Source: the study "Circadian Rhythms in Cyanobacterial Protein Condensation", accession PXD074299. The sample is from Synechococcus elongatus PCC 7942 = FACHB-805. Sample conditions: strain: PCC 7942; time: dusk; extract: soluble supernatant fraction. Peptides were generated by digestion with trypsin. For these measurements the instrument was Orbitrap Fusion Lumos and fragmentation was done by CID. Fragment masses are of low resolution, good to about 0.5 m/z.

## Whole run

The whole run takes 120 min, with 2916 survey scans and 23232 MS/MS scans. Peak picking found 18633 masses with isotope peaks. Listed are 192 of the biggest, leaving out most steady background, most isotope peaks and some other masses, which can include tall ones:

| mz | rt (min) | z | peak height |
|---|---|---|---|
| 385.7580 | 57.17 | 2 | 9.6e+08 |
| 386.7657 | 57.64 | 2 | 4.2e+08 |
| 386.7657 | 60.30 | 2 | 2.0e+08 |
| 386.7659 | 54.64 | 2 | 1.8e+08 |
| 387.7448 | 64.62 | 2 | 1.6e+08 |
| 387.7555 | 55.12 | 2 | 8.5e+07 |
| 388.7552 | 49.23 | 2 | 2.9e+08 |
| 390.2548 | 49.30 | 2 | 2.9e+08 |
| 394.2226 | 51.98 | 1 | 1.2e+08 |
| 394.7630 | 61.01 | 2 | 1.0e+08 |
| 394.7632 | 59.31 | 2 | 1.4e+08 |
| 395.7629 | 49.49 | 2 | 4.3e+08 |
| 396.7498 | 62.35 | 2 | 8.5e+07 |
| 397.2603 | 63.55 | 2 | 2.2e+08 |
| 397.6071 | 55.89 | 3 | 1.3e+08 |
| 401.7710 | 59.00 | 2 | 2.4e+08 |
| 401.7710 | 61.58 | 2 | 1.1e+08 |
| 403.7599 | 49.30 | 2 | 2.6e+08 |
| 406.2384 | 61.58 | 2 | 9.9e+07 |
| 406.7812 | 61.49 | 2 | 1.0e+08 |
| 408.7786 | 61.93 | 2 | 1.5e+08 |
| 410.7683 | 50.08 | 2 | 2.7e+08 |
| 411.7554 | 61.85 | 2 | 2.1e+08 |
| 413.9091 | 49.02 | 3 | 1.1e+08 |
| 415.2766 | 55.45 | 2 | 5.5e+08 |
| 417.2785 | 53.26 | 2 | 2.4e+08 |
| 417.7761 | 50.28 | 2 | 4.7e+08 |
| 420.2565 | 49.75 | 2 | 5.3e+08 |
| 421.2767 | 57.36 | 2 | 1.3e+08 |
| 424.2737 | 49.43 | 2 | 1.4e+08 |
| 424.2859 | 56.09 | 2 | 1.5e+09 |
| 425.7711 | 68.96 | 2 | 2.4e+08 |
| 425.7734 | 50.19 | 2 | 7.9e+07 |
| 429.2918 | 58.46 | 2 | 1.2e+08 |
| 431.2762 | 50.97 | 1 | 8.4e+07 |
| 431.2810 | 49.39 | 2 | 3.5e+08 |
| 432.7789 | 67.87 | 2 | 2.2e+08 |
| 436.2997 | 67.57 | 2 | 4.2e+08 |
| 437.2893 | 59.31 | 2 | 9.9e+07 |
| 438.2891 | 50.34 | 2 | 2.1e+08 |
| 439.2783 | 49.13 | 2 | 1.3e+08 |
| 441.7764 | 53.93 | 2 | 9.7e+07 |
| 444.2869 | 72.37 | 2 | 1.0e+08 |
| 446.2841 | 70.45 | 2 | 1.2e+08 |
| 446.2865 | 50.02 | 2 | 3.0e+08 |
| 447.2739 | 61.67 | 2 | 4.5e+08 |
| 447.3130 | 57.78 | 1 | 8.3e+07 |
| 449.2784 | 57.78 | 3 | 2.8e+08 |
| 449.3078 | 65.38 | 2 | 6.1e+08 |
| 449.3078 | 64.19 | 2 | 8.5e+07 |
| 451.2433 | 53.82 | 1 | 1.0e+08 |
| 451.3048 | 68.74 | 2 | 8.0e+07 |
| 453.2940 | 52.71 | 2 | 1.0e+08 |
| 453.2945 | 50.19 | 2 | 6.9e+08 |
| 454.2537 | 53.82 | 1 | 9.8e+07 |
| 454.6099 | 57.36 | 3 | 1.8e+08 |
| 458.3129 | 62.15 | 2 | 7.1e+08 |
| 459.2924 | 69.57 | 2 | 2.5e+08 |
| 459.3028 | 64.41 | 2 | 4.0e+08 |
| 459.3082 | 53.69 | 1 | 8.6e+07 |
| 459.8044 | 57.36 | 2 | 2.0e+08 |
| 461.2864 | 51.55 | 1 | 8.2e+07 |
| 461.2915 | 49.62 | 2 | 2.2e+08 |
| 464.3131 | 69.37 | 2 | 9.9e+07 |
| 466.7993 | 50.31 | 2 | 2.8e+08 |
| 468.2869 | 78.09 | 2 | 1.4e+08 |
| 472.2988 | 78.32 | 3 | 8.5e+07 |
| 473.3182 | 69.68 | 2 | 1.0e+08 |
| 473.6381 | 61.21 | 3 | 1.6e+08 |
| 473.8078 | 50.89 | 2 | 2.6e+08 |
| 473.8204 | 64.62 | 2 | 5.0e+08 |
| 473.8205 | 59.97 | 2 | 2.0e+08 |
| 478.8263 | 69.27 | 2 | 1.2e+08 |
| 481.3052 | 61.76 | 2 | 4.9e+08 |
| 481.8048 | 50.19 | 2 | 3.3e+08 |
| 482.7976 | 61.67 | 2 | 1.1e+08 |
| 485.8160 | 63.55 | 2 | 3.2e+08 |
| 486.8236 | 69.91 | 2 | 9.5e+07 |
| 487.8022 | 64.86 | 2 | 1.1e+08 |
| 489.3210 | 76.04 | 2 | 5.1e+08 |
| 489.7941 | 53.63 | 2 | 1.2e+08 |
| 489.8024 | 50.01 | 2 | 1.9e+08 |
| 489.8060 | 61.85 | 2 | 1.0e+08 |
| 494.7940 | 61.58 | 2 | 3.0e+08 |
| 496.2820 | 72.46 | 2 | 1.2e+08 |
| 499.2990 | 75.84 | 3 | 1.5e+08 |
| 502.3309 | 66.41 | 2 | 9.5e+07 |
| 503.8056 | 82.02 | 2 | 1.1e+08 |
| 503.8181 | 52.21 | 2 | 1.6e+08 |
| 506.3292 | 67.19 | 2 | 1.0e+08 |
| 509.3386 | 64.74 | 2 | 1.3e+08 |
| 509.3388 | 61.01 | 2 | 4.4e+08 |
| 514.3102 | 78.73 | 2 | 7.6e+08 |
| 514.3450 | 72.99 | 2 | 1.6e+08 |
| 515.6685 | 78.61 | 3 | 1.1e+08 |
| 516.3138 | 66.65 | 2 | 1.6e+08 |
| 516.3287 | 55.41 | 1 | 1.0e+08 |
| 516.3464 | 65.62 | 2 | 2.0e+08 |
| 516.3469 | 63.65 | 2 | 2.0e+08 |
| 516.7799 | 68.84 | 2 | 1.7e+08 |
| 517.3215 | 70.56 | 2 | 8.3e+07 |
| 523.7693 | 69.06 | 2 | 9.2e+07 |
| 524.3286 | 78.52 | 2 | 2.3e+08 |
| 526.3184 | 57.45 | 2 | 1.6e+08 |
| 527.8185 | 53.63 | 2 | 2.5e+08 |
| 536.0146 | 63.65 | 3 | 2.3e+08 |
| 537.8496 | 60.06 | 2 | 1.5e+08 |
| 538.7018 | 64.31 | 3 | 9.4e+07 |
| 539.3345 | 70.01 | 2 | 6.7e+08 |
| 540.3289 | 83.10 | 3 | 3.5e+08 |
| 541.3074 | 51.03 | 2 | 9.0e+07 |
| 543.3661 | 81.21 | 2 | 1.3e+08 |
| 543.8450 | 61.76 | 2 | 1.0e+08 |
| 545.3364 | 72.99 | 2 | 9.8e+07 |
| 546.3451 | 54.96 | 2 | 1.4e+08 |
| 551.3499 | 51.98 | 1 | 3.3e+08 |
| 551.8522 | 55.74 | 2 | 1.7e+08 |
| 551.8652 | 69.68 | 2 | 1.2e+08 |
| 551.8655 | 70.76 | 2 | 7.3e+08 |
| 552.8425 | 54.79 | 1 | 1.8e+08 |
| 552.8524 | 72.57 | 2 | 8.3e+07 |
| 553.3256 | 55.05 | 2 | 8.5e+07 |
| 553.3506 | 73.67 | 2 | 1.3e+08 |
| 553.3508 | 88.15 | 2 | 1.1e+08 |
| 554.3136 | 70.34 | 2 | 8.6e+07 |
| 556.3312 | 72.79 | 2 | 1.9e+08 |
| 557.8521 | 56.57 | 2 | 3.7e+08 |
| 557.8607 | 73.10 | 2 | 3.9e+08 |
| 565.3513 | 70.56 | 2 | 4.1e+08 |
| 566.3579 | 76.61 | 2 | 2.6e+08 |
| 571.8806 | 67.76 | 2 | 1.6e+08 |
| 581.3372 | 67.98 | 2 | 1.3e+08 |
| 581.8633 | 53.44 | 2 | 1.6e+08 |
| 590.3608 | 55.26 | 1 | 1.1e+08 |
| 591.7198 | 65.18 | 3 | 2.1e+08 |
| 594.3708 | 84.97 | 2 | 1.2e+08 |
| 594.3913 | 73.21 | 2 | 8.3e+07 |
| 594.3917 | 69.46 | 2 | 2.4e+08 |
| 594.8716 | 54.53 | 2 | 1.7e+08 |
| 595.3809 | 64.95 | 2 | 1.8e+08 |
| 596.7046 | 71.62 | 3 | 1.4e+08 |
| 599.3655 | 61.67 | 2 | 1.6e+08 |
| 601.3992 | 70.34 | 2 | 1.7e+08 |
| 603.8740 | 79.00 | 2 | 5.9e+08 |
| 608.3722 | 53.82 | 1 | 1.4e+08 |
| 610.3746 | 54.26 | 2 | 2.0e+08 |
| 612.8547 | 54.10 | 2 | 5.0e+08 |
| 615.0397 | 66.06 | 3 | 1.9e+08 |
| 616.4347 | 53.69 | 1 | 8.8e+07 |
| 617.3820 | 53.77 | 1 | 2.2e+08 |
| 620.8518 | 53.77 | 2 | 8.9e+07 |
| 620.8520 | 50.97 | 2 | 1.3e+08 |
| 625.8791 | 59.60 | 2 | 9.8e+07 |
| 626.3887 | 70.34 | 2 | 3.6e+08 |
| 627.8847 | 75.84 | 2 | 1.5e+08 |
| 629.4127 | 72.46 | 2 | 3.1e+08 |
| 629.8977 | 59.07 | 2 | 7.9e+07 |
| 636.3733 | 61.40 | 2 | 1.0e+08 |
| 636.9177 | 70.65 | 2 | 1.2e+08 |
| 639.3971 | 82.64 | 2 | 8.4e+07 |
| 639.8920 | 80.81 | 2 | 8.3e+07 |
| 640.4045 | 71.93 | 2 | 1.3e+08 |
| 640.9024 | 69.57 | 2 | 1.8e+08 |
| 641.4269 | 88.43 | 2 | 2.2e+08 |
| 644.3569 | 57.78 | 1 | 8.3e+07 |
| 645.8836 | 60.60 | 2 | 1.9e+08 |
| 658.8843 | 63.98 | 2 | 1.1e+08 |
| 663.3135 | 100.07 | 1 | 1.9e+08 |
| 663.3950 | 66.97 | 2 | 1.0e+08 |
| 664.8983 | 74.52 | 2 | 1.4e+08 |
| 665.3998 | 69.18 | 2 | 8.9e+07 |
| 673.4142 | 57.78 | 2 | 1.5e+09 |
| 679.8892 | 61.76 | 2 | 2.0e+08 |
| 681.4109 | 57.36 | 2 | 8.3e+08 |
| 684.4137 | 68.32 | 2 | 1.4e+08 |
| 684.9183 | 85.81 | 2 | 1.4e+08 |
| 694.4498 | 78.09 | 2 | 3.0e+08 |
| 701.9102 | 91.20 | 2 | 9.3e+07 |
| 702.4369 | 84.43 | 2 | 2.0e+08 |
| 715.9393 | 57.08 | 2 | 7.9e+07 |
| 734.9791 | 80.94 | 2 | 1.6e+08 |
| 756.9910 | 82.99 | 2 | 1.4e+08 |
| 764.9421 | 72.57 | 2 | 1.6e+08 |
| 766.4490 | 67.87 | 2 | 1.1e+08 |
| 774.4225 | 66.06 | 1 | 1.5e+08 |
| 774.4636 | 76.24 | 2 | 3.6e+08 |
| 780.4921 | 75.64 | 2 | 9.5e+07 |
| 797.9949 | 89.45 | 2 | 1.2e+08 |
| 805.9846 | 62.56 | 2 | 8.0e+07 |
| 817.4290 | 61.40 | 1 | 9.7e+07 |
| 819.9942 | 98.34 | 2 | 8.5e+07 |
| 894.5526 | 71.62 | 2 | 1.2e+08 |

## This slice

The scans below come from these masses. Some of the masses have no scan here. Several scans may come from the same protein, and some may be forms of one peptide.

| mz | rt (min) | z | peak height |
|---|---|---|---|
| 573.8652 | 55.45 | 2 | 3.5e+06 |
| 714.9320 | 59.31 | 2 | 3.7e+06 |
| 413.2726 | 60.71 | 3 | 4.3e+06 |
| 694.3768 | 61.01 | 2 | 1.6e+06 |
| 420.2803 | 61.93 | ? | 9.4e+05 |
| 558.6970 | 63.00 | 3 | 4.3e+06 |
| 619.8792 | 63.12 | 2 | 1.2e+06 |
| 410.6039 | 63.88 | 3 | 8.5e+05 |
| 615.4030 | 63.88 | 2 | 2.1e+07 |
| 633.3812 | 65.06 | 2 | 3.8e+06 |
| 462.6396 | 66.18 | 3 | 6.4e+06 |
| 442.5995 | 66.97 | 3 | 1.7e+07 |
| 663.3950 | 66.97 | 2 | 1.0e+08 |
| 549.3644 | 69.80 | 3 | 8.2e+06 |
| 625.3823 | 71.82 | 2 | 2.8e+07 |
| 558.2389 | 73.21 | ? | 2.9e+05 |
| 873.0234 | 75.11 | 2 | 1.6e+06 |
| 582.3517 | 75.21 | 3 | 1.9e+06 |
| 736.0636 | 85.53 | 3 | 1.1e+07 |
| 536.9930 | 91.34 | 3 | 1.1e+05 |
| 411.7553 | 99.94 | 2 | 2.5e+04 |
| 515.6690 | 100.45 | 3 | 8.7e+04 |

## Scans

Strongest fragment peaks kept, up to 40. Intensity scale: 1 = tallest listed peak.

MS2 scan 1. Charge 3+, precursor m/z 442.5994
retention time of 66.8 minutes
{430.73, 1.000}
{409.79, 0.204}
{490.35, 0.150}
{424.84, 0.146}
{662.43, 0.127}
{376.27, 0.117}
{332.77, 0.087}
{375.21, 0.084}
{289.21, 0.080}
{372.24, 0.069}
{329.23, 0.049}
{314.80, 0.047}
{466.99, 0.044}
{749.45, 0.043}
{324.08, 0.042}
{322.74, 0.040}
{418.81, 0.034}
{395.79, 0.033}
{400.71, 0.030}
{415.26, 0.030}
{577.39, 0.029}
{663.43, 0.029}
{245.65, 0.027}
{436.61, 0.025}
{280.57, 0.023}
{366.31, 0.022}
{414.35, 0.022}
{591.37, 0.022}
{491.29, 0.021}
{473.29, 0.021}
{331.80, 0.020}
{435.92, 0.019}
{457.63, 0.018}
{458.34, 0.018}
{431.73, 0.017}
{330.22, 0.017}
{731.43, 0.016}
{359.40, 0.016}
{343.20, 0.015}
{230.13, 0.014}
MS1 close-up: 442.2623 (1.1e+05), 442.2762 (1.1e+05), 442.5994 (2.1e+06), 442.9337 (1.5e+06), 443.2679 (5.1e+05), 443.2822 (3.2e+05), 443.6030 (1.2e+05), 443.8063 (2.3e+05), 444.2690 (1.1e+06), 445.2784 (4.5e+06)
Peak labels:
376.27 → y1 +K[TMT6plex]
577.39 → y3 +SN
289.21 → y3++
332.77 → y4++ +S
591.37 → b3 +[TMT6plex]-LFT
662.43 → b4 +A
331.80 → b4++
749.45 → b5 +S
375.21 → b5++
322.74 → b4-H2O++
409.79 → b6-H2O++ or y6-H2O++
490.35 → y2 or b2
663.43 → b4 isotope
What it could be:
- [TMT6plex]-LFTASSNK[TMT6plex]: confident, 99%

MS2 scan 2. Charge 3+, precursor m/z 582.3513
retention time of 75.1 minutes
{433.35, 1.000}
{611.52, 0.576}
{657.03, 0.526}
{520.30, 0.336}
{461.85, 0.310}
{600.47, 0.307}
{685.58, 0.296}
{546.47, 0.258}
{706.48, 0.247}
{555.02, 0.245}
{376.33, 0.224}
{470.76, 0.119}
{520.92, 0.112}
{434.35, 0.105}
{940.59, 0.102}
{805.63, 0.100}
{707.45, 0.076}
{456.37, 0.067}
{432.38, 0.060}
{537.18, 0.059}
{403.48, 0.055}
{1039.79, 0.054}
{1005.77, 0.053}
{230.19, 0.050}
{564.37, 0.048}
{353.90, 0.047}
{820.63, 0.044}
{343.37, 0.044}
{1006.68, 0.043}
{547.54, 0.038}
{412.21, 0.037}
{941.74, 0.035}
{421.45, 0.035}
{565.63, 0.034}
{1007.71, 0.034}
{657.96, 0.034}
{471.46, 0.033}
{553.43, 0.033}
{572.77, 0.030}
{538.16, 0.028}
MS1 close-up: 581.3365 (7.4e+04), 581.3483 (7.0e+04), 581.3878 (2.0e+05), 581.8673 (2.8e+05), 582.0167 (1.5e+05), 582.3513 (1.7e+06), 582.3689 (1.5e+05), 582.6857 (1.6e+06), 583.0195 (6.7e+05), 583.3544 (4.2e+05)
Peak labels:
376.33 → y1 +K[TMT6plex]
433.35 → y2 +G
546.47 → y3 +L
706.48 → y4 +C[Carbamidomethyl]
353.90 → y4++
805.63 → y5 +V
403.48 → y5++
1005.77 → y7 +TV
421.45 → b6++
940.59 → b7 +V
470.76 → b7++
1039.79 → b8 +V
520.30 → b8++
600.47 → b9++ +C[Carbamidomethyl]
657.03 → b10++ +L
685.58 → b11++ +G
461.85 → b7-H2O++
434.35 → y2 isotope
547.54 → y3 isotope
707.45 → y4 isotope
941.74 → b7 isotope
1006.68 → y7 isotope
What it could be:
- [TMT6plex]-VPSNITVVC[Carbamidomethyl]LGK[TMT6plex]: confident, 99%

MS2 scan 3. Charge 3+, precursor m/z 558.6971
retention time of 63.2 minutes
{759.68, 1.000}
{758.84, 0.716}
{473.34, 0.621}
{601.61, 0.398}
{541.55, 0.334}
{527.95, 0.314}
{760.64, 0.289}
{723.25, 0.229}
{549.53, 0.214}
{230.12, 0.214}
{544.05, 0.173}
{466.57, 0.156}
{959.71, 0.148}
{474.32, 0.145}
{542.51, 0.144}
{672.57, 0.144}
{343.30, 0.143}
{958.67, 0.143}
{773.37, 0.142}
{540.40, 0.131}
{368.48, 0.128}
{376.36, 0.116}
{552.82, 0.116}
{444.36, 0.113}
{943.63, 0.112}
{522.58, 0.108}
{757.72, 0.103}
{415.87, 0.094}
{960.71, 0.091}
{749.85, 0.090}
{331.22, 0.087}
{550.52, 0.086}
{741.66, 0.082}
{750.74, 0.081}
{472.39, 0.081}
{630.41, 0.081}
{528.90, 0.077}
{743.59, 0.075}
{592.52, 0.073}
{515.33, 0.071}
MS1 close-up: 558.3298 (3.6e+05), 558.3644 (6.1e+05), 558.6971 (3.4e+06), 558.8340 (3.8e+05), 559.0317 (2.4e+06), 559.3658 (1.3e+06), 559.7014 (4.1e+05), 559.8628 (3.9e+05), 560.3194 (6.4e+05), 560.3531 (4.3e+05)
Peak labels:
376.36 → y1 +K[TMT6plex]
473.34 → y2 +P
415.87 → y3++ +K[TMT6plex]
466.57 → y4++ +T
672.57 → y8++
331.22 → b1 +[TMT6plex]-T
444.36 → b2 +I
630.41 → b4 +DA
743.59 → b5 +I
601.61 → b7++ +TK[TMT6plex]
549.53 → y6-H2O++
592.52 → b7-H2O++
552.82 → precursor-H2O+++
474.32 → y2 isotope
What it could be:
- [TMT6plex]-TIDAITK[TMT6plex]PK[TMT6plex]: confident, 99%

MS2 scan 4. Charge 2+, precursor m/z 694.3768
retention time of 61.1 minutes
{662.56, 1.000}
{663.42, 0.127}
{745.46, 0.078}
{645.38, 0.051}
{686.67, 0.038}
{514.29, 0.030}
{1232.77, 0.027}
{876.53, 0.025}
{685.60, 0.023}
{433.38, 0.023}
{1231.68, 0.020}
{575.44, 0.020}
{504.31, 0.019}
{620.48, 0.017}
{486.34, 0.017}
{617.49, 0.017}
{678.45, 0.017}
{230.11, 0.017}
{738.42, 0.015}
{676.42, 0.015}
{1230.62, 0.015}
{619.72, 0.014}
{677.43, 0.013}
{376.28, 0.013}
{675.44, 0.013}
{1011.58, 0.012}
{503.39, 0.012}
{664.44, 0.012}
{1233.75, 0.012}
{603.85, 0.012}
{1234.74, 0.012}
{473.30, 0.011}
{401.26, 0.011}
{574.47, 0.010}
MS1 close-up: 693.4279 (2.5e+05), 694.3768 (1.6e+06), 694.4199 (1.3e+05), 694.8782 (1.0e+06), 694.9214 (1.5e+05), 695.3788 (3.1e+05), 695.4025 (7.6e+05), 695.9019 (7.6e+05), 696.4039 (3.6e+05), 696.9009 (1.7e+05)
Peak labels:
376.28 → y1 +K[TMT6plex]
433.38 → y2 +G
504.31 → y3 +A
575.44 → y4 +A
685.60 → precursor-H2O++
What it could be:
- [TMT6plex]-M[Oxidation]C[Carbamidomethyl]LYAAGK[TMT6plex]: probable, 90%

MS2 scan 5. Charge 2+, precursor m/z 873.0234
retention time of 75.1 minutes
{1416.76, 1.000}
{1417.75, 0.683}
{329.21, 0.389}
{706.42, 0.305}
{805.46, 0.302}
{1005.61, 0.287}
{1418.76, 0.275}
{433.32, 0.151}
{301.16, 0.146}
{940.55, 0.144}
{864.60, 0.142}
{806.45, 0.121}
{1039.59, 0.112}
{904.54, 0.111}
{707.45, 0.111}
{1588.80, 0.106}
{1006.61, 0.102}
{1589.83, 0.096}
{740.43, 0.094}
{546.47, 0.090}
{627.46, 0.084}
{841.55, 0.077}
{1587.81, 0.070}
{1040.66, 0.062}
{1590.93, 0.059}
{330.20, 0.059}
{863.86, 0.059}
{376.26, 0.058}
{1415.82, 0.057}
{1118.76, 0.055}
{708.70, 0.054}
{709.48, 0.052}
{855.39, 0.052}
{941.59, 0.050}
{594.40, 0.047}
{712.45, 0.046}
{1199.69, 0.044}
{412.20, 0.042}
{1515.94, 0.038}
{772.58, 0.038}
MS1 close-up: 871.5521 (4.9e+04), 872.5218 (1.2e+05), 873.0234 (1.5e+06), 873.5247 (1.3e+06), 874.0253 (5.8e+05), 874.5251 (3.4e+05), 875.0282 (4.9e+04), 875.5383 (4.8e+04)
The same neutral mass as scan 2, at another charge and at about the same time. The peaks in common include scan 2's b7, b8, y1, y2, y3, y4, y5 and y7.
Peak labels:
376.26 → y1 +K[TMT6plex]
433.32 → y2 +G
546.47 → y3 +L
706.42 → y4 +C[Carbamidomethyl]
805.46 → y5 +V
904.54 → y6 +V
1005.61 → y7 +T
1118.76 → y8 +I
1416.76 → y11 +PSN
329.21 → b1 +[TMT6plex]-V
627.46 → b4 +PSN
740.43 → b5 +I
841.55 → b6 +T
940.55 → b7 +V
1039.59 → b8 +V
1199.69 → b9 +C[Carbamidomethyl]
301.16 → a1
712.45 → a5
863.86 → precursor-H2O++
707.45 → y4 isotope
806.45 → y5 isotope
941.59 → b7 isotope
1006.61 → y7 isotope
1040.66 → b8 isotope
1417.75 → y11 isotope
What it could be:
- [TMT6plex]-VPSNITVVC[Carbamidomethyl]LGK[TMT6plex]: confident, 99%

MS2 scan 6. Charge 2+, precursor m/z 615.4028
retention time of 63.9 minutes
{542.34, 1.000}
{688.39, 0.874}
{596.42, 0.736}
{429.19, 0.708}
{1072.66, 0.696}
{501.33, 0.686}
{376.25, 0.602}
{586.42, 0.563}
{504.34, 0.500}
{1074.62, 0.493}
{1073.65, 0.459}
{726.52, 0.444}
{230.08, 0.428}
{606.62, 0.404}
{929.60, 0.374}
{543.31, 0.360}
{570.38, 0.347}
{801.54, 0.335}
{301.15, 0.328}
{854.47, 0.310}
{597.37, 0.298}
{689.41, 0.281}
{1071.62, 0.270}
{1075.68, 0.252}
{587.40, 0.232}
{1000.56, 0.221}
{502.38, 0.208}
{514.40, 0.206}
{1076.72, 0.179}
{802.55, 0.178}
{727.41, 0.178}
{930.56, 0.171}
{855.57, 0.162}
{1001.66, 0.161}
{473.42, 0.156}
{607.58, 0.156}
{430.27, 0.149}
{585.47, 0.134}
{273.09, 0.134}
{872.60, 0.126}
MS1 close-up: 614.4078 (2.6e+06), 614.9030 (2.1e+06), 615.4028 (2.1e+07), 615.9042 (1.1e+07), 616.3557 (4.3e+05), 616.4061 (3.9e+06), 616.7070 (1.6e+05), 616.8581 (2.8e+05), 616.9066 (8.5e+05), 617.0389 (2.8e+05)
Peak labels:
376.25 → y1 +K[TMT6plex]
504.34 → y2 +Q
688.39 → y4 +AL
801.54 → y5 +L
929.60 → y6 +Q
301.15 → b1 +[TMT6plex]-A
429.19 → b2 +Q
542.34 → b3 +L
726.52 → b5 +AL
854.47 → b6 +Q
273.09 → a1
514.40 → a3
606.62 → precursor-H2O++
430.27 → b2 isotope
543.31 → b3 isotope
689.41 → y4 isotope
727.41 → b5 isotope
802.55 → y5 isotope
855.57 → b6 isotope
930.56 → y6 isotope
What it could be:
- [TMT6plex]-AQLALQK[TMT6plex]: probable, 95%

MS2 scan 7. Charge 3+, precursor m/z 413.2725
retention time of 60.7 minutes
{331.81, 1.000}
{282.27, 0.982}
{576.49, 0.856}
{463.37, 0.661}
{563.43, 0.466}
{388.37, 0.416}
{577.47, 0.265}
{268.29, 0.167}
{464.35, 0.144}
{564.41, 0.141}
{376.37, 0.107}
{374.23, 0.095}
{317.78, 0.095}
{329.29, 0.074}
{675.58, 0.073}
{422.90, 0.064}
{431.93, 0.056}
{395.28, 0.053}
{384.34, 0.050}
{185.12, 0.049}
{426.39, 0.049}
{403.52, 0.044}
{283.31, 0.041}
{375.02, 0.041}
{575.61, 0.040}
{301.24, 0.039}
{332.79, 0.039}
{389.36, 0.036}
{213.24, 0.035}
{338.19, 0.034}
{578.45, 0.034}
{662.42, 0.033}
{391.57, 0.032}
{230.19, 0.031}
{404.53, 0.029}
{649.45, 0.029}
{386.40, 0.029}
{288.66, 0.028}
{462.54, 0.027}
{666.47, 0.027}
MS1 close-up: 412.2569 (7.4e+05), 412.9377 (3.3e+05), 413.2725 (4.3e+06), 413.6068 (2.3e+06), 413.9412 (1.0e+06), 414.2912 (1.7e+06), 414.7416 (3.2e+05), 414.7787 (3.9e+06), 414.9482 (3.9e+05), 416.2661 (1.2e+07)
Peak labels:
376.37 → y1 +K[TMT6plex]
463.37 → y2 +S
576.49 → y3 +I
675.58 → y4 +V
329.29 → b1 +[TMT6plex]-V
426.39 → b2 +P
563.43 → b3 +H
282.27 → b3++
662.42 → b4 +V
331.81 → b4++
388.37 → b5++ +I
431.93 → b6++ +S
464.35 → y2 isotope
564.41 → b3 isotope
577.47 → y3 isotope
What it could be:
- [TMT6plex]-VPHVISK[TMT6plex]: confident, 99%

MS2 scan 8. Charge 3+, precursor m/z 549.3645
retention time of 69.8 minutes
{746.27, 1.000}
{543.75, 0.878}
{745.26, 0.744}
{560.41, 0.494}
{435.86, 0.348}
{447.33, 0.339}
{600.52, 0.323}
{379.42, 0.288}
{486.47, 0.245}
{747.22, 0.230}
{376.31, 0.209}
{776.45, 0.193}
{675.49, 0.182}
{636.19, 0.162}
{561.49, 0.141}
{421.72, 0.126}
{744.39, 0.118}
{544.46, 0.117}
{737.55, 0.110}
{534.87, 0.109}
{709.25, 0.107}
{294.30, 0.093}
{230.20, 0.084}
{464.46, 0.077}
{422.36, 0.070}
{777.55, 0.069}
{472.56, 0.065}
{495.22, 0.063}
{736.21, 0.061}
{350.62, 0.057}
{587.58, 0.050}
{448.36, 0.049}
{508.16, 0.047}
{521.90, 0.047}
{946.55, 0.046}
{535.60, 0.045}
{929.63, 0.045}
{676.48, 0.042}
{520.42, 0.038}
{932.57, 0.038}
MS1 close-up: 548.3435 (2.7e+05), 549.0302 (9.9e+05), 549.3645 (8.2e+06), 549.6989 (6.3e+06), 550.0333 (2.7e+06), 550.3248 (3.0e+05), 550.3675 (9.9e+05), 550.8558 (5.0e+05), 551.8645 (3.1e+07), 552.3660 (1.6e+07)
Peak labels:
376.31 → y1 +K[TMT6plex]
447.33 → y2 +A
560.41 → y3 +L
675.49 → y4 +D
776.45 → y5 +T
946.55 → y7 +GL
587.58 → b1 +[TMT6plex]-K[TMT6plex]
294.30 → b1++
379.42 → b3++ +LG
435.86 → b4++ +L
486.47 → b5++ +T
600.52 → b7++ +DL
636.19 → b8++ +A
929.63 → y7-NH3
534.87 → b6-H2O++
448.36 → y2 isotope
561.49 → y3 isotope
676.48 → y4 isotope
777.55 → y5 isotope
What it could be:
- [TMT6plex]-K[TMT6plex]LGLTDLAK[TMT6plex]: confident, 99%

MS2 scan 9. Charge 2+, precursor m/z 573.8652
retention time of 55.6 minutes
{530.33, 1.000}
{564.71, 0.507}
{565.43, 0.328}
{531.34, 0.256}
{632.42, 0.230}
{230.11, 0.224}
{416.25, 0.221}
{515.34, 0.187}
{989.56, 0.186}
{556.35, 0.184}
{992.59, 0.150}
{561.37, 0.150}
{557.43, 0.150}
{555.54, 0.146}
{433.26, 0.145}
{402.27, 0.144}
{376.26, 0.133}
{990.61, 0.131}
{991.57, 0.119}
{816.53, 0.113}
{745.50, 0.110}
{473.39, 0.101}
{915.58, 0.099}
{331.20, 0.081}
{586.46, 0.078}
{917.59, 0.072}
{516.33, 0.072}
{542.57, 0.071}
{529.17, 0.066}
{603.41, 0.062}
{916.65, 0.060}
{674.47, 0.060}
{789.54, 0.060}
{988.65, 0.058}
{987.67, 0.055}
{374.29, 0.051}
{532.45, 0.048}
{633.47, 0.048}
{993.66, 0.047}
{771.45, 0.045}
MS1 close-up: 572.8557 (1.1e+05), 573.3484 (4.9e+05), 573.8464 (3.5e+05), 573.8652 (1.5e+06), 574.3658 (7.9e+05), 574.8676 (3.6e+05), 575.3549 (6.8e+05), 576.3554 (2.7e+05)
Peak labels:
376.26 → y1 +K[TMT6plex]
561.37 → y3 +GQ
632.42 → y4 +A
745.50 → y5 +I
816.53 → y6 +A
331.20 → b1 +[TMT6plex]-T
402.27 → b2 +A
515.34 → b3 +I
586.46 → b4 +A
771.45 → b6 +GQ
374.29 → a2
564.71 → precursor-H2O++
516.33 → b3 isotope
633.47 → y4 isotope
What it could be:
- [TMT6plex]-TAIAGQK[TMT6plex]: confident, 98%

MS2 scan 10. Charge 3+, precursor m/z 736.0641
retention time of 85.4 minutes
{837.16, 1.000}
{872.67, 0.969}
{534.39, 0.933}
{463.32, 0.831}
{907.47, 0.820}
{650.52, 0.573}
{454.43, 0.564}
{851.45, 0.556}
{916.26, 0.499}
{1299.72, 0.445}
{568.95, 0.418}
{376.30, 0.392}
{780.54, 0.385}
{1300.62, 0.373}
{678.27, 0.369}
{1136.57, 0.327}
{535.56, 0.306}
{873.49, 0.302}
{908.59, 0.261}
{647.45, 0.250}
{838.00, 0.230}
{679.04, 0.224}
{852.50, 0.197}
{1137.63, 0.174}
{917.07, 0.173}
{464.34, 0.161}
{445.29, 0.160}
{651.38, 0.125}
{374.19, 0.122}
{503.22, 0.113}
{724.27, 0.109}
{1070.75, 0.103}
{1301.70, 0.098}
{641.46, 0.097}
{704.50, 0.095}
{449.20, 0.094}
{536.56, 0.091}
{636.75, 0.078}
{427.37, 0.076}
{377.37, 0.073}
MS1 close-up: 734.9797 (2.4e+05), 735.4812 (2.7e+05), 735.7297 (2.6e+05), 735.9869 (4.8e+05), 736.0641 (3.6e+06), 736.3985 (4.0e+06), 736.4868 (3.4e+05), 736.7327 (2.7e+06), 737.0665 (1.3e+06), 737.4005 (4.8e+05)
Peak labels:
376.30 → y1 +K[TMT6plex]
463.32 → y2 +S
534.39 → y3 +A
647.45 → y4 +L
907.47 → y6 +PY
454.43 → y6++
1070.75 → y7 +Y
678.27 → y10++ +PGM
704.50 → b4
851.45 → b5 +F
503.22 → b7++ +PG
1136.57 → b8 +M
568.95 → b8++
1299.72 → b9 +Y
650.52 → b9++
780.54 → b11++ +PY
837.16 → b12++ +L
872.67 → b13++ +A
916.26 → b14++ +S
445.29 → y2-H2O
641.46 → b9-H2O++
377.37 → y1 isotope
464.34 → y2 isotope
535.56 → y3 isotope
852.50 → b5 isotope
908.59 → y6 isotope
1137.63 → b8 isotope
1300.62 → b9 isotope
What it could be:
- [TMT6plex]-AFQQFPGMYPYLASK[TMT6plex]: confident, 99%

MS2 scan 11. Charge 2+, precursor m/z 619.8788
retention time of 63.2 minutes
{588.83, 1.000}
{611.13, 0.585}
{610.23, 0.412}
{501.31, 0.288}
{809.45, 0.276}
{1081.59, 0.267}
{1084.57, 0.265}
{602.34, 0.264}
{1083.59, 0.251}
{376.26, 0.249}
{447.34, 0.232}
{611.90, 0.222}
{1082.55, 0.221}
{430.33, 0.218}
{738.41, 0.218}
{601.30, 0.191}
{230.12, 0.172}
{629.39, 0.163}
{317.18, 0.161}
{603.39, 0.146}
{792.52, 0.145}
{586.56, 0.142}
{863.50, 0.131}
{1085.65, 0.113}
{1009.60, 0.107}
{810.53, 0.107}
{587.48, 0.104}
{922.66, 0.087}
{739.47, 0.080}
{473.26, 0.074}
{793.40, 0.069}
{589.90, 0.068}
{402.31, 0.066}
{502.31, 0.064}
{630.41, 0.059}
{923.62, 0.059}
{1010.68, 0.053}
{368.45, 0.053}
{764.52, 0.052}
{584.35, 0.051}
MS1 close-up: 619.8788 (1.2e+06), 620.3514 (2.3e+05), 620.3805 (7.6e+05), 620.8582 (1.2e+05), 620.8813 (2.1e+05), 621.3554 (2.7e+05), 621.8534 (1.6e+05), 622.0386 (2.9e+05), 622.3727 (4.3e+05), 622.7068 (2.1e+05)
Peak labels:
376.26 → y1 +K[TMT6plex]
447.34 → y2 +A
809.45 → y6
922.66 → y7 +L
317.18 → b1 +[TMT6plex]-S
430.33 → b2 +L
792.52 → b6
863.50 → b7 +A
501.31 → y3-NH3
402.31 → a2
764.52 → a6
611.13 → precursor-H2O++
502.31 → y3-NH3 isotope
793.40 → b6 isotope
810.53 → y6 isotope
923.62 → y7 isotope
What it could be:
- [TMT6plex]-SLGSFAAK[TMT6plex]: possible, 50%
- anything else: possible, 50%

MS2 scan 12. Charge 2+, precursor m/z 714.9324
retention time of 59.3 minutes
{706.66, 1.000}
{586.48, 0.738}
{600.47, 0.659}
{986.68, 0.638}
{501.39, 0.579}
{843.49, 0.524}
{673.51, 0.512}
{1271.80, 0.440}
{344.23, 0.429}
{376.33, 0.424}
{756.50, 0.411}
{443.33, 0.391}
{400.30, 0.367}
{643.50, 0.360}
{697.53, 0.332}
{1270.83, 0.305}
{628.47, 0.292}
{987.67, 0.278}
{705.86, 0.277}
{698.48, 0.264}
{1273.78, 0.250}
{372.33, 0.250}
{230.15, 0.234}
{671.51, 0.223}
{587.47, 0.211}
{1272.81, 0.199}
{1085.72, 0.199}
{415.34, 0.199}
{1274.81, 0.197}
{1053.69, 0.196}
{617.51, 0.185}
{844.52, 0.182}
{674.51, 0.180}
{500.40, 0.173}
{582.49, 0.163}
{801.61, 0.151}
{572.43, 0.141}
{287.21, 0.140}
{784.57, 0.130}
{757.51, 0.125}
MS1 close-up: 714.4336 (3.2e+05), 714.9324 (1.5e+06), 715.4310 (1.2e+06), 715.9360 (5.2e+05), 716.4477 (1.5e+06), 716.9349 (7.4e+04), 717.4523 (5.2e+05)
Peak labels:
376.33 → y1 +K[TMT6plex]
586.48 → y3 +PL
673.51 → y4 +S
801.61 → y5 +Q
986.68 → y7 +GQ
1085.72 → y8 +V
344.23 → b1 +[TMT6plex]-N
443.33 → b2 +V
500.40 → b3 +G
628.47 → b4 +Q
756.50 → b5 +Q
843.49 → b6 +S
1053.69 → b8 +PL
784.57 → y5-NH3
415.34 → a2
705.86 → precursor-H2O++
587.47 → y3 isotope
674.51 → y4 isotope
757.51 → b5 isotope
844.52 → b6 isotope
987.67 → y7 isotope
What it could be:
- [TMT6plex]-NVGQQSPLK[TMT6plex]: confident, 99%

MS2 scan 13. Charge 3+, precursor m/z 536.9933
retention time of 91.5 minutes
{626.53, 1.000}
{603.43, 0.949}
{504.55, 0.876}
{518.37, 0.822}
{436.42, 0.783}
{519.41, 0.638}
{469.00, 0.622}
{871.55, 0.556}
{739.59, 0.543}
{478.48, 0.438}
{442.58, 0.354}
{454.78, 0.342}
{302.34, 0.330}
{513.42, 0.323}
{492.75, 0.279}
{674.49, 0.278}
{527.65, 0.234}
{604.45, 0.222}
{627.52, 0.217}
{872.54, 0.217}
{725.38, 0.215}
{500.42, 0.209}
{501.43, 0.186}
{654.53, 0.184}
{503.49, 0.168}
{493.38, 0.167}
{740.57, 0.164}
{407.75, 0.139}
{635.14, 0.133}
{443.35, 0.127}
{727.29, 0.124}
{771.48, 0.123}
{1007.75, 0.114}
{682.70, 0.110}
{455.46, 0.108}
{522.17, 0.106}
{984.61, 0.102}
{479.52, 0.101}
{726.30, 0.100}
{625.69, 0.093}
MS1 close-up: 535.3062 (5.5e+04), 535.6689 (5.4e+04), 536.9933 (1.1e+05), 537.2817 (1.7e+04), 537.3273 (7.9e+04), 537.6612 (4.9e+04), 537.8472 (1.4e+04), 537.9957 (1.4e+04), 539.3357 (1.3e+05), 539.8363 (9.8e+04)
Peak labels: none made
What it could be: none found

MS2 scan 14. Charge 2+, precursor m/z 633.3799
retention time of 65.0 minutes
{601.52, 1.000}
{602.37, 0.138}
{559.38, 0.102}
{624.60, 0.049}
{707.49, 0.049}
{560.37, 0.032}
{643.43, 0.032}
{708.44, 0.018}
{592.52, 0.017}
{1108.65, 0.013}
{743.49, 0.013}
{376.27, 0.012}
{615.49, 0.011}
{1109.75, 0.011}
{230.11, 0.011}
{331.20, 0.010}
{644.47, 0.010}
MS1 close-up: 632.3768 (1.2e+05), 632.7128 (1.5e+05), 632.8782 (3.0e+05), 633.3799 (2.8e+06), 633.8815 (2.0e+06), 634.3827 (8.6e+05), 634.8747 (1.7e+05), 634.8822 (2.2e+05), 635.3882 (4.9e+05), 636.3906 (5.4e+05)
Peak labels:
376.27 → y1 +K[TMT6plex]
707.49 → y4 +ALM[Oxidation]
559.38 → b3 +[TMT6plex]-TID
743.49 → b5 +AL
624.60 → precursor-H2O++
560.37 → b3 isotope
708.44 → y4 isotope
What it could be:
- [TMT6plex]-TIDALM[Oxidation]K[TMT6plex]: probable, 90%

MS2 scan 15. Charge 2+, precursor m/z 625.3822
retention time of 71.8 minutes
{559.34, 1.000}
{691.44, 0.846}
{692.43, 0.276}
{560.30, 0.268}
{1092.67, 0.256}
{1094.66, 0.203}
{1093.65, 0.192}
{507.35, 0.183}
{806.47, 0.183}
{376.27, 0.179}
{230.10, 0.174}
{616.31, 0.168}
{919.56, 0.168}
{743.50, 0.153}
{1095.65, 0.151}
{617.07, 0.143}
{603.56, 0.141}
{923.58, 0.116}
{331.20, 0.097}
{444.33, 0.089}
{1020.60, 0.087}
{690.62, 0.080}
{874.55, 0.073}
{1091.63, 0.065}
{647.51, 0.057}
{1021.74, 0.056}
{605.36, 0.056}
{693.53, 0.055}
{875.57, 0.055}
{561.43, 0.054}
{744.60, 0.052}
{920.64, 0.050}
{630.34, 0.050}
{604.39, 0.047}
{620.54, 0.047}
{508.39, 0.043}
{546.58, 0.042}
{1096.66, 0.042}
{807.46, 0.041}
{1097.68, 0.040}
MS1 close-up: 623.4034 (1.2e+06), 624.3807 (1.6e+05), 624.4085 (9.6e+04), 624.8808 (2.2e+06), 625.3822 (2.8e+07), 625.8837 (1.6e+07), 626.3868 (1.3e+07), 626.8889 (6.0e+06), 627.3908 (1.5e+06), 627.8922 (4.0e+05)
Against scan 14, this peptide measures about 16.00 Da lighter. The peaks in common include scan 14's b3, b5 and y1. Shifted by that mass: that scan's y4 to 691.44.
Peak labels:
376.27 → y1 +K[TMT6plex]
507.35 → y2 +M
620.54 → y3 +L
691.44 → y4 +A
806.47 → y5 +D
919.56 → y6 +I
331.20 → b1 +[TMT6plex]-T
444.33 → b2 +I
559.34 → b3 +D
630.34 → b4 +A
743.50 → b5 +L
874.55 → b6 +M
616.31 → precursor-H2O++
508.39 → y2 isotope
560.30 → b3 isotope
692.43 → y4 isotope
744.60 → b5 isotope
807.46 → y5 isotope
920.64 → y6 isotope
What it could be:
- [TMT6plex]-TIDALMK[TMT6plex]: confident, 99%

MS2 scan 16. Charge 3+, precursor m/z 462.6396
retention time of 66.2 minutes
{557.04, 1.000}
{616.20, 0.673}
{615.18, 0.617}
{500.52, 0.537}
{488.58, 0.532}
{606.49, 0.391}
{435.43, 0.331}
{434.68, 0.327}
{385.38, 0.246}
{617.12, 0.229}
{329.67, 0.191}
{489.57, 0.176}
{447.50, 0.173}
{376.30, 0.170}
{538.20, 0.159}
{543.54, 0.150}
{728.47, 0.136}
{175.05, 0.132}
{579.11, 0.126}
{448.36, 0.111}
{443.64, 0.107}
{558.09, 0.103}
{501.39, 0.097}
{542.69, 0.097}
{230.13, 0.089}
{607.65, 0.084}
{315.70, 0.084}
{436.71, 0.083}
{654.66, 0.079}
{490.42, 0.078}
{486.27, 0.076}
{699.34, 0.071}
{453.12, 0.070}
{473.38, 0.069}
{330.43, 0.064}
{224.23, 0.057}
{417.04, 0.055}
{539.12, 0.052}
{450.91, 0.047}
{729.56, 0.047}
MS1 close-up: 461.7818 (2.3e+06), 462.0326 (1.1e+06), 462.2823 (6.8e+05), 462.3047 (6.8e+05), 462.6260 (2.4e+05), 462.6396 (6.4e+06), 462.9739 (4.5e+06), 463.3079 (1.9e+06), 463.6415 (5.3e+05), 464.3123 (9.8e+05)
Peak labels:
175.05 → y1 +R
728.47 → y6
543.54 → y7++ +K[TMT6plex]
329.67 → b2++ +[TMT6plex]-AK[TMT6plex]
443.64 → b4++ +PM
557.04 → b6++ +LL
606.49 → b7++ +V
500.52 → b5++ or y4
729.56 → y6 isotope
What it could be:
- [TMT6plex]-AK[TMT6plex]PMLLVR: confident, 99%

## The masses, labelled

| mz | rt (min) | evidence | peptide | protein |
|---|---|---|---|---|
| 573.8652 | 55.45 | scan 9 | [TMT6plex]-TAIAGQK[TMT6plex] | Membrane-associated 30 kD protein-like (Q31Q43) |
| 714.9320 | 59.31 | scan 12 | [TMT6plex]-NVGQQSPLK[TMT6plex] | Extracellular solute-binding protein, family 3 (Q31RP1) |
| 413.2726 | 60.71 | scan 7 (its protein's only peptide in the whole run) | [TMT6plex]-VPHVISK[TMT6plex] | TrkA family potassium uptake protein (Q31PA8) (rests on one peptide) |
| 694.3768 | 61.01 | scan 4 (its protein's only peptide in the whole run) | [TMT6plex]-M[Oxidation]C[Carbamidomethyl]LYAAGK[TMT6plex] | Probable glycosyltransferase (Q8KPR8) (rests on one peptide) |
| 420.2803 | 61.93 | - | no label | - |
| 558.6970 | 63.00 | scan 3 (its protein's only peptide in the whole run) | [TMT6plex]-TIDAITK[TMT6plex]PK[TMT6plex] | synR (rests on one peptide) |
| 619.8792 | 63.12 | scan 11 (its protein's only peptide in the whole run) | [TMT6plex]-SLGSFAAK[TMT6plex] (uncertain) | DUF4145 domain-containing protein (Q31PC2), if the peptide is right (rests on one peptide) |
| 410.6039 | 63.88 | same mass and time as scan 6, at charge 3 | [TMT6plex]-AQLALQK[TMT6plex] | Membrane-associated 30 kD protein-like (Q31Q43) |
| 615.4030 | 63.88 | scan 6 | [TMT6plex]-AQLALQK[TMT6plex] | Membrane-associated 30 kD protein-like (Q31Q43) |
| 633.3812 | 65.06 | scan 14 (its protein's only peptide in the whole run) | [TMT6plex]-TIDALM[Oxidation]K[TMT6plex] | rpsJ (rests on one peptide) |
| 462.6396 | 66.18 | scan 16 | [TMT6plex]-AK[TMT6plex]PMLLVR | UspA domain-containing protein (Q31QD7) |
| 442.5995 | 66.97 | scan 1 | [TMT6plex]-LFTASSNK[TMT6plex] | UspA domain-containing protein (Q31QD7) |
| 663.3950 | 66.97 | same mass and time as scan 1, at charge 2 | [TMT6plex]-LFTASSNK[TMT6plex] | UspA domain-containing protein (Q31QD7) |
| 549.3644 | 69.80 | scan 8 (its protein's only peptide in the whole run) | [TMT6plex]-K[TMT6plex]LGLTDLAK[TMT6plex] | Rubrerythrin (Q31MP0) (rests on one peptide) |
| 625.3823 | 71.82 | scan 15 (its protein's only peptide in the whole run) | [TMT6plex]-TIDALMK[TMT6plex] | rpsJ (rests on one peptide) |
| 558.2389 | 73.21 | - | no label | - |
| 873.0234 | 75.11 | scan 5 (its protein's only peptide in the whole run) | [TMT6plex]-VPSNITVVC[Carbamidomethyl]LGK[TMT6plex] | Deoxycytidine triphosphate deaminase (Q31LY9) (rests on one peptide) |
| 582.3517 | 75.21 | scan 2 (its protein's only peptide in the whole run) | [TMT6plex]-VPSNITVVC[Carbamidomethyl]LGK[TMT6plex] | Deoxycytidine triphosphate deaminase (Q31LY9) (rests on one peptide) |
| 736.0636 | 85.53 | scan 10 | [TMT6plex]-AFQQFPGMYPYLASK[TMT6plex] | psbU |
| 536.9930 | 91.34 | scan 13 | no label | - |
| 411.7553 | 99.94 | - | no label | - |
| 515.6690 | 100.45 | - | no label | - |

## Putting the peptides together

- Scans 1 and 16: 2 peptides of UspA domain-containing protein (Synpcc7942_0700, Q31QD7). These scans cover residues 154-161 and 237-244 of its 306 residues.
- Scans 6 and 9: 2 peptides of Membrane-associated 30 kD protein-like (Synpcc7942_0794, Q31Q43). These scans cover residues 49-55 and 75-81 of its 257 residues.